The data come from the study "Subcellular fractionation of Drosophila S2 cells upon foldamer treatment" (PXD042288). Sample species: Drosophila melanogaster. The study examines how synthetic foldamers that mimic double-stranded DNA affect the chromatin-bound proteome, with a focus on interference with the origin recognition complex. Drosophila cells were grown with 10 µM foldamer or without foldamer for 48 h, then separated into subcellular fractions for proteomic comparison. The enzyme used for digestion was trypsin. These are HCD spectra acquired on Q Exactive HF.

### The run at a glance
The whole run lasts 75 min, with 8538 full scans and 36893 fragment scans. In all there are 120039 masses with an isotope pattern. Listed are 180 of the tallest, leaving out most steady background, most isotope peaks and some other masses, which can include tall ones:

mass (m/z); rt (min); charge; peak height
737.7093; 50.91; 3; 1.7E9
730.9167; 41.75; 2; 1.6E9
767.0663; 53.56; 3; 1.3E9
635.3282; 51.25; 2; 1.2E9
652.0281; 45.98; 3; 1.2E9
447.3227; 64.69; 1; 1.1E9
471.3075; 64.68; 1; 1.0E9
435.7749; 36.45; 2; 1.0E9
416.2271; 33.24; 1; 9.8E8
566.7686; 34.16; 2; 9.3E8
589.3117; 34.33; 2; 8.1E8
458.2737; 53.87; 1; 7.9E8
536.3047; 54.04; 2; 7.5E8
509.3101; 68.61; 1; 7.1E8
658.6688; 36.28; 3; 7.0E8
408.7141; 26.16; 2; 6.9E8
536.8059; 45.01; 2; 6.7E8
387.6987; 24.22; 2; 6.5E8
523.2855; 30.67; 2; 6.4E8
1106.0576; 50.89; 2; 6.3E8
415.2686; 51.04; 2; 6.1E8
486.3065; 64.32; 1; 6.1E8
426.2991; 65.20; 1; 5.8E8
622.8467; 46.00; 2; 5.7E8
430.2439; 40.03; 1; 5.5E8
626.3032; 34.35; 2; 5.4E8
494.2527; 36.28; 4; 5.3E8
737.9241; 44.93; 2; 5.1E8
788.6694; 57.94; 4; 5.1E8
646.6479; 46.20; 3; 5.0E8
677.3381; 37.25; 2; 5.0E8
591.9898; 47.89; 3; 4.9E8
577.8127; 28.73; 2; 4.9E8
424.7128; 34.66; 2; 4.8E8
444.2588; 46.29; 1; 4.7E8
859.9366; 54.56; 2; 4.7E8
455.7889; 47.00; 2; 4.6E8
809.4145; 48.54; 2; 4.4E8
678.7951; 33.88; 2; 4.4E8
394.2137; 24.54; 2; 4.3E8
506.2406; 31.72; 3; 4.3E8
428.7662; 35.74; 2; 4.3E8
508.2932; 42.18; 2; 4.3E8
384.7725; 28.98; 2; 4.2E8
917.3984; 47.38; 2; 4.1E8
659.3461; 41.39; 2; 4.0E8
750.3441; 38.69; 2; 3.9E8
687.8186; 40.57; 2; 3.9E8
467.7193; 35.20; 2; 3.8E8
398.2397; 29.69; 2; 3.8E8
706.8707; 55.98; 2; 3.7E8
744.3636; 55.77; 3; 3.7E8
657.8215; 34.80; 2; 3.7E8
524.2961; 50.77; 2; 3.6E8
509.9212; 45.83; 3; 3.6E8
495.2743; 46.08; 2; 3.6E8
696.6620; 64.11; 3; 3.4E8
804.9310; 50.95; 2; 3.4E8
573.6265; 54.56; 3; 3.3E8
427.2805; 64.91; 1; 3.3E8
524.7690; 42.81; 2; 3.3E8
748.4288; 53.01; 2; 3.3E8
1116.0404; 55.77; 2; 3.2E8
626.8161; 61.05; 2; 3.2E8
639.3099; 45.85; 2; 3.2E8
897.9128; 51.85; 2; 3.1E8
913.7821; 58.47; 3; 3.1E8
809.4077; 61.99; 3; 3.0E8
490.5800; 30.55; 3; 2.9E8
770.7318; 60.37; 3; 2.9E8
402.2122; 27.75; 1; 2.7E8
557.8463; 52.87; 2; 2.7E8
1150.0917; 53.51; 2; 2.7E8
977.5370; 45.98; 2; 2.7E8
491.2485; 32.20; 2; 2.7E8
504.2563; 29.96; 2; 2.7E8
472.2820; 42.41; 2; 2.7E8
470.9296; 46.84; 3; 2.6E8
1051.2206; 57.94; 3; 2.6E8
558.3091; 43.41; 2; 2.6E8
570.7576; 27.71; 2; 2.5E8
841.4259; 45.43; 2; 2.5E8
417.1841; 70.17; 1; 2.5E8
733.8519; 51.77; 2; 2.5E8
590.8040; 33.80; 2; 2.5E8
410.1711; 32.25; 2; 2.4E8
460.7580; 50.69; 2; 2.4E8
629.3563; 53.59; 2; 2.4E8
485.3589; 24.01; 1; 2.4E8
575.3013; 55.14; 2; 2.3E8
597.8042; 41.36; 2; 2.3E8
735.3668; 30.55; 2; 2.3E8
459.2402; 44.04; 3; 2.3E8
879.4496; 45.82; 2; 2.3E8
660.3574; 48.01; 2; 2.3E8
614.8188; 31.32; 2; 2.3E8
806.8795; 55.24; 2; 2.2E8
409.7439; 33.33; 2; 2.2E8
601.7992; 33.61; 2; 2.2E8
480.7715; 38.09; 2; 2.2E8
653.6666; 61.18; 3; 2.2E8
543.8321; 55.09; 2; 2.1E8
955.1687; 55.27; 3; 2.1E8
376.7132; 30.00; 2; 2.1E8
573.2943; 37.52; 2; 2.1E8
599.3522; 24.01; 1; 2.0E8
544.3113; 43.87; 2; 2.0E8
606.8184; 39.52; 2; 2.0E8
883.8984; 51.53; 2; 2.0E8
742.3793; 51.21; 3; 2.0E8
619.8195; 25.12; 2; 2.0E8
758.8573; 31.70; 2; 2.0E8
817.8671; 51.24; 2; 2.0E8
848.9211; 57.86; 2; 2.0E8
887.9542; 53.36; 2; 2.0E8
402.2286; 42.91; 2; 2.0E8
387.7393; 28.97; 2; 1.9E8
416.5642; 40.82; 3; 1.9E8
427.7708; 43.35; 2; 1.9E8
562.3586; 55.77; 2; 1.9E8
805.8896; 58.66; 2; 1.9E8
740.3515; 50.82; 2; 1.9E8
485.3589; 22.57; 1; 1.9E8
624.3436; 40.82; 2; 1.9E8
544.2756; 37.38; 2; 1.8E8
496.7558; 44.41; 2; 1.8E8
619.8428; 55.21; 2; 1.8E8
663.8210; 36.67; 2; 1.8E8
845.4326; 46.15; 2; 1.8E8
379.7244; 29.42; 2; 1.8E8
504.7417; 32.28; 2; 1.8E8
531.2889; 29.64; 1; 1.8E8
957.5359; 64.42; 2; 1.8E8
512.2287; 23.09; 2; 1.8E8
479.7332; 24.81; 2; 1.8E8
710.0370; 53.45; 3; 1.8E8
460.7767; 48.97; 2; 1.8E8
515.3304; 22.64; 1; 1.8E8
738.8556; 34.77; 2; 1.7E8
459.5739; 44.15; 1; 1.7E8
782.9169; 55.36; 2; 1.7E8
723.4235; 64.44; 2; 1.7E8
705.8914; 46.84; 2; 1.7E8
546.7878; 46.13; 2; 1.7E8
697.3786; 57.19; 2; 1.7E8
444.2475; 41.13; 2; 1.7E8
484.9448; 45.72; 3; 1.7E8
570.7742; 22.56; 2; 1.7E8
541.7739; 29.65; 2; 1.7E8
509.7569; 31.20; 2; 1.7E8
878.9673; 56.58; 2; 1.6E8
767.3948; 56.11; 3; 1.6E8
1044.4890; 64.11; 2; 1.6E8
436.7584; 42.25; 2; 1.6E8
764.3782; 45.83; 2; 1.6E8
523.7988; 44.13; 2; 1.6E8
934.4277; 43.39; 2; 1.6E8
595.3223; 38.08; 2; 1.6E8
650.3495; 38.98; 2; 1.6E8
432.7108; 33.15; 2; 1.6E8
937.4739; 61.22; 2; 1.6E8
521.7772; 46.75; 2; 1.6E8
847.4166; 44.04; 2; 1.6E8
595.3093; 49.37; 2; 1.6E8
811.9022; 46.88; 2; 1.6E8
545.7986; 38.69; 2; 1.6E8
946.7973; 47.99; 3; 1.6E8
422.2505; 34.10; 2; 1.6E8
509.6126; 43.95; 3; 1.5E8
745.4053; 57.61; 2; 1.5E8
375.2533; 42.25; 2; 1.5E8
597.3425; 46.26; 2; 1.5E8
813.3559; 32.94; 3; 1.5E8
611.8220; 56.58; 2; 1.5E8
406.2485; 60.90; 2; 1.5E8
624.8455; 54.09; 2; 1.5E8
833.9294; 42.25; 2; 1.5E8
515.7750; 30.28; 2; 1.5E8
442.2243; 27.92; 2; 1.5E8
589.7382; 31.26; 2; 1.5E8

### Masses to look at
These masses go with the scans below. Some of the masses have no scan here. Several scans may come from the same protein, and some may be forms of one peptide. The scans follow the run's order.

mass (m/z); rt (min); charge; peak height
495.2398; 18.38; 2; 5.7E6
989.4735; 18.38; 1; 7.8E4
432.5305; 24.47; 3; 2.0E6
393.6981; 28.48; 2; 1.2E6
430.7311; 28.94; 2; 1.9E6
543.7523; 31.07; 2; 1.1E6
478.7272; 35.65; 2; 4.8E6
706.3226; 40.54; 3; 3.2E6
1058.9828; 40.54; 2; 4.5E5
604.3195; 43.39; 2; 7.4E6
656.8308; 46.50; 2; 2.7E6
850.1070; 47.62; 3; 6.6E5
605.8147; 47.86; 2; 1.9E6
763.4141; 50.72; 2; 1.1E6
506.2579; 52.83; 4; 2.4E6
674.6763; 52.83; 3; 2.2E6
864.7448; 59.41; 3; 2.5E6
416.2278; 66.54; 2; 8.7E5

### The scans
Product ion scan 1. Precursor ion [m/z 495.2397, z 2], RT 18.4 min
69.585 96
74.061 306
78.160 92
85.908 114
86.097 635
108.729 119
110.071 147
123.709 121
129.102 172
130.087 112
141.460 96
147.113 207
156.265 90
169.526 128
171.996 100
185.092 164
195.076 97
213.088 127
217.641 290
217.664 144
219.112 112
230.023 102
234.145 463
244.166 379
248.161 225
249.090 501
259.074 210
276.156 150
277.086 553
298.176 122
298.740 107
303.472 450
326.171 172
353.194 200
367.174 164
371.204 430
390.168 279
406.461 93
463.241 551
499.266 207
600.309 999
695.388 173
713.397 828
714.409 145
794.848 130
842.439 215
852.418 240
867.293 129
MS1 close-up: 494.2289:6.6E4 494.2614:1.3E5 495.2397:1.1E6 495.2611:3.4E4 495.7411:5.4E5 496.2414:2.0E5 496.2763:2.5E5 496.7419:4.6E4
Peptide: M[Oxidation]EITQHSK, high
Protein: Large ribosomal subunit protein eL43 (RpL37A, Q9VMU4)
Marked peaks:
74.06: T immonium
86.10: L/I immonium
110.07: H immonium
129.10: y_1-H2O
130.09: y_1-NH3
147.11: y_1
213.09: b_2-CH4SO
234.15: y_2
249.09: a_2
259.07: b_2-H2O
277.09: b_2
326.17: b_3-CH4SO
353.19: y_3-H2O
367.17: TQH internal
371.20: y_3
390.17: b_3
463.24: precursor-CH4SO^2
499.27: y_4
600.31: y_5
695.39: y_6-H2O
713.40: y_6
842.44: y_7

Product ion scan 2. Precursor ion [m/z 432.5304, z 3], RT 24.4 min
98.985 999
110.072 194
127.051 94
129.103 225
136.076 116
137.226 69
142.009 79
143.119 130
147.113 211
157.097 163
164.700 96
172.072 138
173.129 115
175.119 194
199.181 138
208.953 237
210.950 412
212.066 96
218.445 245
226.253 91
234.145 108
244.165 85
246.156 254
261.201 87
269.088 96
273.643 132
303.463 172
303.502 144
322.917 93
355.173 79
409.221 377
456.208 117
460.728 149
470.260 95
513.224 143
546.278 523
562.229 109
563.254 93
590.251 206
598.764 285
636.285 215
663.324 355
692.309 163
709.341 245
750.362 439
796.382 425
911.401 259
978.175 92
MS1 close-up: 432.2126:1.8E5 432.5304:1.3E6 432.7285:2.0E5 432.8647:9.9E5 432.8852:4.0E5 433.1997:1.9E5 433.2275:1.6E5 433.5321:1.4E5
Peptide: VGNNDSYHYAR, high
Protein: 1,4-alpha-glucan branching enzyme (AGBE-RA, U3NIM6)
Marked peaks:
110.07: H immonium
129.10: a_2
136.08: Y immonium
157.10: b_2
172.07: GN internal
175.12: y_1
246.16: y_2
273.64: y_4^2
355.17: y_5^2
409.22: y_3
456.21: y_7^2
513.22: y_8^2
546.28: y_4
590.25: y_10-NH3^2
598.76: y_10^2
692.31: y_5-NH3
709.34: y_5
796.38: y_6
911.40: y_7

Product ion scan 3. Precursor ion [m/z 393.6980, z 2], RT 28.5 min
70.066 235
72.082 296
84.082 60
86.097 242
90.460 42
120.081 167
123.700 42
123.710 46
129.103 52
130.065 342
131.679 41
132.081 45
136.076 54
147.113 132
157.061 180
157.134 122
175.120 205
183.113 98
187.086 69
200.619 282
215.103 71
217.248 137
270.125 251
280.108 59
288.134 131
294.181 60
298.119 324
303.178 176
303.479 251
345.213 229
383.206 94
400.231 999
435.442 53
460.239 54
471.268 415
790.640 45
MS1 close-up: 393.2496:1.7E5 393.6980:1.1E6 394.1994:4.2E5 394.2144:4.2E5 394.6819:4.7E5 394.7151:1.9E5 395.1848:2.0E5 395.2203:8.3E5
Peptide: EWAPGAR, fairly high
Protein: 1,4-alpha-glucan branching enzyme (AGBE-RA, U3NIM6)
Marked peaks:
70.07: P immonium
175.12: y_1
200.62: y_4^2
288.13: a_2
298.12: b_2-H2O
303.18: y_3
383.21: y_4-NH3
400.23: y_4
471.27: y_5

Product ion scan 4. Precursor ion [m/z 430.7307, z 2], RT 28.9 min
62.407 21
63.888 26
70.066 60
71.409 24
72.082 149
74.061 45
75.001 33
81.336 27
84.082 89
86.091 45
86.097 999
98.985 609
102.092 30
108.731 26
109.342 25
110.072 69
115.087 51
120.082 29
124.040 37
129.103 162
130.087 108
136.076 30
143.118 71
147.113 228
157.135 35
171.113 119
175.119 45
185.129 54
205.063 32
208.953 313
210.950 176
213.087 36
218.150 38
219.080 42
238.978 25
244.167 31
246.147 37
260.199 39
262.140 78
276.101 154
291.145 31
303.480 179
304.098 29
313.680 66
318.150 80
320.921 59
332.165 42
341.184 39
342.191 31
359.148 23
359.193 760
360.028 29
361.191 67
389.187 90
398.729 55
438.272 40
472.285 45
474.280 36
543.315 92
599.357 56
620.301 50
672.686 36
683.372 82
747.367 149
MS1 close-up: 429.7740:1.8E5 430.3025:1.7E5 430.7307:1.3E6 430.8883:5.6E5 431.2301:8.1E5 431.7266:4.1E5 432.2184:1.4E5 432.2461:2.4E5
Peptide: LGM[Oxidation]AIPDK, high
Protein: 1,4-alpha-glucan branching enzyme (AGBE-RA, U3NIM6)
Marked peaks:
70.07: P immonium
84.08: K-NH3 immonium
86.10: L/I immonium
129.10: y_1-H2O
130.09: y_1-NH3
143.12: a_2
147.11: y_1
157.14: AI-CO internal
171.11: b_2
185.13: AI internal
205.06: GM[Oxidation] internal
213.09: PD internal
219.08: M[Oxidation]A internal
262.14: y_2
276.10: GM[Oxidation]A internal
318.15: b_3
332.17: M[Oxidation]AI internal
341.18: y_3-H2O
359.19: y_3
361.19: a_4
389.19: b_4
438.27: b_5-CH4SO
543.32: y_5
683.37: y_7-CH4SO
747.37: y_7

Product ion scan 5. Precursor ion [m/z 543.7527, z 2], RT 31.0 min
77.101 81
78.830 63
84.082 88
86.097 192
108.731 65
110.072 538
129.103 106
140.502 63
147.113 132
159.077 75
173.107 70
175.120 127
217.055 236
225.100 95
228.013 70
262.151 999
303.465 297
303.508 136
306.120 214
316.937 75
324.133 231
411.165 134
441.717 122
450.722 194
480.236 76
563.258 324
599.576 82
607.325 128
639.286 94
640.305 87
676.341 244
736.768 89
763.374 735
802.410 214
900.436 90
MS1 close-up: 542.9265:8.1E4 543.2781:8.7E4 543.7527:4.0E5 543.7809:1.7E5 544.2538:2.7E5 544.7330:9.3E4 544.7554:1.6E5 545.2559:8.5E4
Peptide: GEHSLWDSR, high
Protein: 1,4-alpha-glucan branching enzyme (AGBE-RA, U3NIM6)
Marked peaks:
86.10: L/I immonium
110.07: H immonium
159.08: a_2
175.12: y_1
225.10: HS internal
262.15: y_2
306.12: b_3-H2O
324.13: b_3
411.17: b_4
441.72: y_7-H2O^2
450.72: y_7^2
563.26: y_4
676.34: y_5
763.37: y_6
900.44: y_7

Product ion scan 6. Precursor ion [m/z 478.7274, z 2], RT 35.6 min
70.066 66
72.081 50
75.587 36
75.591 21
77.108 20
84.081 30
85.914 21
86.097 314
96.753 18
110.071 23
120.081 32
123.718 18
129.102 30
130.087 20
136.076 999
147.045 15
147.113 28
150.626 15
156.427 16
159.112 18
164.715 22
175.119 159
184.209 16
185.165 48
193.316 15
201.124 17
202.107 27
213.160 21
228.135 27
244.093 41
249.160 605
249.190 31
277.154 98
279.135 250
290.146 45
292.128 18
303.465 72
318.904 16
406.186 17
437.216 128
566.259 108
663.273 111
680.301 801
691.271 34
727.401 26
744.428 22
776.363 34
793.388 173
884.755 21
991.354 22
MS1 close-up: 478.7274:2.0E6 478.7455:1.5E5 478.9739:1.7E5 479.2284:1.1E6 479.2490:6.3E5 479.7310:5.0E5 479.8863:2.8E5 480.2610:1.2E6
Peptide: YLNEFDR, high
Protein: 1,4-alpha-glucan branching enzyme (AGBE-RA, U3NIM6)
Marked peaks:
86.10: L/I immonium
120.08: F immonium
136.08: Y immonium
175.12: y_1
228.14: LN internal
244.09: NE internal
249.16: a_2
277.15: b_2
290.15: y_2
437.22: y_3
566.26: y_4
663.27: y_5-NH3
680.30: y_5
776.36: y_6-NH3
793.39: y_6

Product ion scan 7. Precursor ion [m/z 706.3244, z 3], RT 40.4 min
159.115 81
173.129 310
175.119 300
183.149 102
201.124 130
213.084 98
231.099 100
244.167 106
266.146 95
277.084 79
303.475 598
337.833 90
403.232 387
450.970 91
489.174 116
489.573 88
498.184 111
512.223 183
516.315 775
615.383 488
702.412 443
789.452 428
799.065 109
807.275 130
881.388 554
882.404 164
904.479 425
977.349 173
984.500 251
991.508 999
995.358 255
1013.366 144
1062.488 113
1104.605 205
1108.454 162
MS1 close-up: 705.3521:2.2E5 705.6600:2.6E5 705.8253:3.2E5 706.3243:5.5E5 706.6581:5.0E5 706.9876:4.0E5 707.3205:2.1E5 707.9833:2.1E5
Peptide: EM[Oxidation]YTHM[Oxidation]STLSDSSVIIDR, high
Protein: 1,4-alpha-glucan branching enzyme (AGBE-RA, U3NIM6)
Marked peaks:
173.13: LS-CO internal
175.12: y_1
201.12: LS internal
277.08: b_2
403.23: y_3
498.18: b_8-H2O^2
516.32: y_4
615.38: y_5
702.41: y_6
789.45: y_7
807.28: b_6-H2O
904.48: y_8
991.51: y_9
995.36: b_8-H2O
1013.37: b_8
1104.61: y_10
1108.45: b_9-H2O

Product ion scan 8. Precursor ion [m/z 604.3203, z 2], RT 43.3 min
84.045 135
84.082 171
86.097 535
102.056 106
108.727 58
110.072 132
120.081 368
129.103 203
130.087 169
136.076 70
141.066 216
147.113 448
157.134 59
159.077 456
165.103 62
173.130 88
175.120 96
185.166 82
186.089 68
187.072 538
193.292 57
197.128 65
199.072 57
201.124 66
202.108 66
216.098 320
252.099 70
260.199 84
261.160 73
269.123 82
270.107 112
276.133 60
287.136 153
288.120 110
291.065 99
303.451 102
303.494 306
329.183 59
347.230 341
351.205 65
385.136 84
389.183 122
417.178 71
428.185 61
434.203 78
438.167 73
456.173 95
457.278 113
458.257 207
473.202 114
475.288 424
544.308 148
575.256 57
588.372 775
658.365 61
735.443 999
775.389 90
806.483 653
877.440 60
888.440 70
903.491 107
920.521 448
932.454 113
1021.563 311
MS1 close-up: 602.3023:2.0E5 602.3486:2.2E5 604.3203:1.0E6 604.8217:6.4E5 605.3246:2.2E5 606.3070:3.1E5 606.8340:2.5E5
Peptide: GETNAFIQSIK, high
Protein: Isoform A of Arginine kinase 1 (Argk1, P48610-2)
Marked peaks:
84.05: E-H2O immonium
84.08: K-NH3 immonium
86.10: L/I immonium
102.06: E immonium
120.08: F immonium
129.10: y_1-H2O
130.09: y_1-NH3
147.11: y_1
159.08: a_2
173.13: SI-CO internal
186.09: NA internal
187.07: b_2
201.12: SI internal
216.10: TN internal
260.20: y_2
261.16: FI internal
269.12: TNA-H2O internal
270.11: b_3-H2O
287.14: TNA internal
288.12: b_3
329.18: IQS internal
347.23: y_3
385.14: b_4-NH3
434.20: TNAF internal
456.17: b_5-NH3
457.28: y_4-H2O
473.20: b_5
475.29: y_4
588.37: y_5
735.44: y_6
806.48: y_7
903.49: y_8-NH3
920.52: y_8
1021.56: y_9

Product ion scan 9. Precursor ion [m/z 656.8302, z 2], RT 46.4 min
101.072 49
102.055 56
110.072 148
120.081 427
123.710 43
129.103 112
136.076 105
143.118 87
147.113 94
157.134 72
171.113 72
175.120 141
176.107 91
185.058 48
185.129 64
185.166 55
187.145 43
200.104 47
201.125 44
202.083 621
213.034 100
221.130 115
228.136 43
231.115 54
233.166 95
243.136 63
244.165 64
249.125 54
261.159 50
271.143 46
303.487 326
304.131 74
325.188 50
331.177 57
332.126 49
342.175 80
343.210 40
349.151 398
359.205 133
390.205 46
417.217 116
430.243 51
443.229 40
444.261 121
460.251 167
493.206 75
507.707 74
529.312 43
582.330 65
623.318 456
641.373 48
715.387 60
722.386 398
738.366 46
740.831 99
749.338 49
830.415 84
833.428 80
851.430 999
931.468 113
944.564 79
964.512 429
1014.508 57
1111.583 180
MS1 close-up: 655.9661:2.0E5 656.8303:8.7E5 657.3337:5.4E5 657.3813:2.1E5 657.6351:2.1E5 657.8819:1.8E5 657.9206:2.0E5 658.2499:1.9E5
Peptide: SNFIEVYTPSR, high
Protein: 1,4-alpha-glucan branching enzyme (AGBE-RA, U3NIM6)
Marked peaks:
102.06: E immonium
120.08: F immonium
136.08: Y immonium
175.12: y_1
185.06: b_2-NH3
202.08: b_2
233.17: FI-CO internal
243.14: IE internal
261.16: FI internal
332.13: b_3-NH3
342.18: y_3-NH3
349.15: b_3
359.21: y_3
390.21: FIE internal
417.22: y_7-H2O^2
443.23: y_4-NH3
460.25: y_4
623.32: y_5
722.39: y_6
851.43: y_7
964.51: y_8
1111.58: y_9

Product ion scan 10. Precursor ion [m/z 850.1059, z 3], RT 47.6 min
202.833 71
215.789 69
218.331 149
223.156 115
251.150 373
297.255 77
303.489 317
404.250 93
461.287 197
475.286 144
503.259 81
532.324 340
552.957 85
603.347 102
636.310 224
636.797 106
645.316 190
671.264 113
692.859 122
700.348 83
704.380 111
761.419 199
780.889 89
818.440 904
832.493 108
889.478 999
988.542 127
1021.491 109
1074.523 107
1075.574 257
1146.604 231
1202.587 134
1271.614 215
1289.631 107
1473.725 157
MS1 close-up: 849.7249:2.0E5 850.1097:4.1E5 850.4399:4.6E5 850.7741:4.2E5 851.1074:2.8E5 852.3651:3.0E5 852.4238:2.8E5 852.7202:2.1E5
Peptide: HLPIAPNDDTQSLASVAGGTGAAGTVK, high
Protein: Sorting nexin (SH3PX1, Q9NCC3)
Marked peaks:
223.16: a_2
251.15: b_2
404.25: y_4
461.29: b_4
475.29: y_5
532.32: b_5
603.35: y_7
636.31: b_12-H2O^2
636.80: b_12-NH3^2
645.32: b_12^2
671.26: PNDDTQ internal
692.86: b_13-H2O^2
761.42: y_9
780.89: b_15^2
818.44: y_10
889.48: y_11
988.54: y_12
1074.52: b_10
1075.57: y_13
1146.60: y_14
1202.59: b_11
1271.61: b_12-H2O
1289.63: b_12
1473.73: b_14

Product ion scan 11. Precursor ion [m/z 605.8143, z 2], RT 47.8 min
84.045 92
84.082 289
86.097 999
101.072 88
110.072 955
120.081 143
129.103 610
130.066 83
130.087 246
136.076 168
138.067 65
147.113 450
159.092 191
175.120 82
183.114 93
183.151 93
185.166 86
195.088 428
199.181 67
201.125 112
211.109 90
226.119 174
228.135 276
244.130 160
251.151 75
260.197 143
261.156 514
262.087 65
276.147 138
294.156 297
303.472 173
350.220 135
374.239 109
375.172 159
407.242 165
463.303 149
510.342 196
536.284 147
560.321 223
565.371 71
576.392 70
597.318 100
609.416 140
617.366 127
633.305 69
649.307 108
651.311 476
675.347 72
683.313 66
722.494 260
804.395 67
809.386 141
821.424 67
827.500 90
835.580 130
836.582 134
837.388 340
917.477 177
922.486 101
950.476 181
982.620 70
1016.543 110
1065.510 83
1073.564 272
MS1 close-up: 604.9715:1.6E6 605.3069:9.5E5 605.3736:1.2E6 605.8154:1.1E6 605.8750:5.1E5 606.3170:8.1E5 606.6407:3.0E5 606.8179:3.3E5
Peptide: HGVLEDWLNK, high
Protein: 1,4-alpha-glucan branching enzyme (AGBE-RA, U3NIM6)
Marked peaks:
84.05: E-H2O immonium
84.08: K-NH3 immonium
86.10: L/I immonium
110.07: H immonium
129.10: y_1-H2O
130.09: y_1-NH3
147.11: y_1
159.09: W immonium
195.09: b_2
228.14: LN internal
244.13: y_2-NH3
261.16: y_2
276.15: b_3-H2O
294.16: b_3
374.24: y_3
407.24: b_4
536.28: b_5
560.32: y_4
633.31: b_6-H2O
651.31: b_6
675.35: y_5
804.40: y_6
837.39: b_7
917.48: y_7
922.49: a_8
950.48: b_8
1016.54: y_8
1073.56: y_9

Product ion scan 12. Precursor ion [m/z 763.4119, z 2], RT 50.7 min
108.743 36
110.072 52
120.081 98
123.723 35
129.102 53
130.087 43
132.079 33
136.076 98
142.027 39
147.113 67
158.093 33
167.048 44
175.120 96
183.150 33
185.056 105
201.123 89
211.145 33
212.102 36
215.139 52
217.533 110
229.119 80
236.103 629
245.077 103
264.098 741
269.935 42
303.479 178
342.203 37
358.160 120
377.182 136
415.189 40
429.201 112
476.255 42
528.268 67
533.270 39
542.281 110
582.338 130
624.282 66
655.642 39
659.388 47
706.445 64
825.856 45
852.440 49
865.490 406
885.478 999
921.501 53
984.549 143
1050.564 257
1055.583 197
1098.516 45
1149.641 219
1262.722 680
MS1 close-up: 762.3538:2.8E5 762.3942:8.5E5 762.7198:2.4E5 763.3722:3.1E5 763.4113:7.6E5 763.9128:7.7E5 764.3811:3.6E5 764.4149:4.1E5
Peptide: EDIIAVPEASVVQR, high
Protein: peptidylprolyl isomerase (Dmel\CG3511, Q960Q8)
Marked peaks:
158.09: y_1-NH3
175.12: y_1
245.08: b_2
342.20: DII internal
358.16: b_3
542.28: b_5
659.39: y_6
885.48: y_8
984.55: y_9
1055.58: y_10

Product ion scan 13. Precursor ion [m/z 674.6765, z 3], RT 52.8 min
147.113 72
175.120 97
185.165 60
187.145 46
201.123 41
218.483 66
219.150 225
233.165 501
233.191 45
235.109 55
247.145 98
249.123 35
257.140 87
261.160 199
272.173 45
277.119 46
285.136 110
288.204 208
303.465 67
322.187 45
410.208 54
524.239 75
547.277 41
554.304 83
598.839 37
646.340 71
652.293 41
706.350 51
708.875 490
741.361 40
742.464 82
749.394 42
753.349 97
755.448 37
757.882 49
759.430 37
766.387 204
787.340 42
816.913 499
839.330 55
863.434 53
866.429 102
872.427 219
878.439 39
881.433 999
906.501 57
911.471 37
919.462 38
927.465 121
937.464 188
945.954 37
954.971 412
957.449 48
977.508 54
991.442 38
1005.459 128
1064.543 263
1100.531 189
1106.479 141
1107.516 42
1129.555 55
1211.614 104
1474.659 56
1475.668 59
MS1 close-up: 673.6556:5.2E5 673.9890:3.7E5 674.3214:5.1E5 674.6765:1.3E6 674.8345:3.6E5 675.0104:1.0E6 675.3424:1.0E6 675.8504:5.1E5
Peptide: LFETDGYLRPFEHEIR, high
Protein: 1,4-alpha-glucan branching enzyme (AGBE-RA, U3NIM6)
Marked peaks:
175.12: y_1
233.17: a_2
249.12: FE-CO internal
261.16: b_2
277.12: FE internal
288.20: y_2
554.30: y_4
708.88: y_11^2
757.88: y_12-NH3^2
766.39: y_12^2
816.91: y_13^2
872.43: y_14-H2O^2
881.43: y_14^2
927.47: y_7
945.95: y_15-H2O^2
954.97: y_15^2

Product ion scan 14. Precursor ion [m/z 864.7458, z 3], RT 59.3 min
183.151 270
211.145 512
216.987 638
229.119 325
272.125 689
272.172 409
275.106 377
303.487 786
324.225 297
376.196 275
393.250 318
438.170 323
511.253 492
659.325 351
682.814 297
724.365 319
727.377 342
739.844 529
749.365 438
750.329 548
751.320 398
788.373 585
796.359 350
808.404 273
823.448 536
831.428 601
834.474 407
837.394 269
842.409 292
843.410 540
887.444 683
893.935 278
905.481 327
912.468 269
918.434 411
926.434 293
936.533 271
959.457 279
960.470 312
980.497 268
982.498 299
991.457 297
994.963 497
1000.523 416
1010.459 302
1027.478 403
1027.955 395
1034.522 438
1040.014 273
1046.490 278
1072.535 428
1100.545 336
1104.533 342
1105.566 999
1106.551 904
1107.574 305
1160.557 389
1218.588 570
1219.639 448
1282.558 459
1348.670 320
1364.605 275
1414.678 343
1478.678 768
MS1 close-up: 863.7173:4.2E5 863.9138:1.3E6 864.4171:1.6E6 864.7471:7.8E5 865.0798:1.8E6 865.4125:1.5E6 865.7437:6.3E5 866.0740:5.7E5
Peptide: no peptide assigned

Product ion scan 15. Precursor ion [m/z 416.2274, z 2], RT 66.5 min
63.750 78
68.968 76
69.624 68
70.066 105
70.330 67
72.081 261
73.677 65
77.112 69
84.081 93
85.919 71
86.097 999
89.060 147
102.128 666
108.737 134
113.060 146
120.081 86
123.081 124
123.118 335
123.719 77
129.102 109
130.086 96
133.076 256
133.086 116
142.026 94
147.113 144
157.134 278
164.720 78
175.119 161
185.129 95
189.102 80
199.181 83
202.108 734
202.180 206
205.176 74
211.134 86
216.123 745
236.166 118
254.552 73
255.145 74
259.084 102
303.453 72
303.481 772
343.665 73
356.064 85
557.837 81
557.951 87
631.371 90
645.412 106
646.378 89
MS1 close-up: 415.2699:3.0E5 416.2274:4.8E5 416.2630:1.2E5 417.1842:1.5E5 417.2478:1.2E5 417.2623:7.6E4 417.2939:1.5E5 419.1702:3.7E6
Peptide: unknown

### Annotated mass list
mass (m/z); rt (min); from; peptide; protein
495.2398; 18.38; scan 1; M[Oxidation]EITQHSK; RpL37A
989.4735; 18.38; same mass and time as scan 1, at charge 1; M[Oxidation]EITQHSK; RpL37A
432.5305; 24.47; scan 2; VGNNDSYHYAR; AGBE-RA
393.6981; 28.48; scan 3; EWAPGAR; AGBE-RA
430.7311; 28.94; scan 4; LGM[Oxidation]AIPDK; AGBE-RA
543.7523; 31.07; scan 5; GEHSLWDSR; AGBE-RA
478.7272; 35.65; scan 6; YLNEFDR; AGBE-RA
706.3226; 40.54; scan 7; EM[Oxidation]YTHM[Oxidation]STLSDSSVIIDR; AGBE-RA
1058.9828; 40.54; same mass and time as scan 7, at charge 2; EM[Oxidation]YTHM[Oxidation]STLSDSSVIIDR; AGBE-RA
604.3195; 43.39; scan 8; GETNAFIQSIK; Argk1
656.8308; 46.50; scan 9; SNFIEVYTPSR; AGBE-RA
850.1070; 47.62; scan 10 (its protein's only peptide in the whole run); HLPIAPNDDTQSLASVAGGTGAAGTVK; SH3PX1 (rests on one peptide)
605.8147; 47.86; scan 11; HGVLEDWLNK; AGBE-RA
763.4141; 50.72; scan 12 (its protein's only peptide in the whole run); EDIIAVPEASVVQR; peptidylprolyl isomerase (Q960Q8) (rests on one peptide)
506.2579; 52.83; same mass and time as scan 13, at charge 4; LFETDGYLRPFEHEIR; AGBE-RA
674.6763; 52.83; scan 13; LFETDGYLRPFEHEIR; AGBE-RA
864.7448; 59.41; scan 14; no label; -
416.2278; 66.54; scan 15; no label; -

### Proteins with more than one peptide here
- Scans 2, 3, 4, 5, 6, 7, 9, 11 and 13: 9 peptides of 1,4-alpha-glucan branching enzyme (AGBE-RA, U3NIM6). These scans cover residues 49-64, 67-76, 108-114, 341-349, 459-466, 522-539, 578-588, 603-609 and 704-714 of its 724 residues.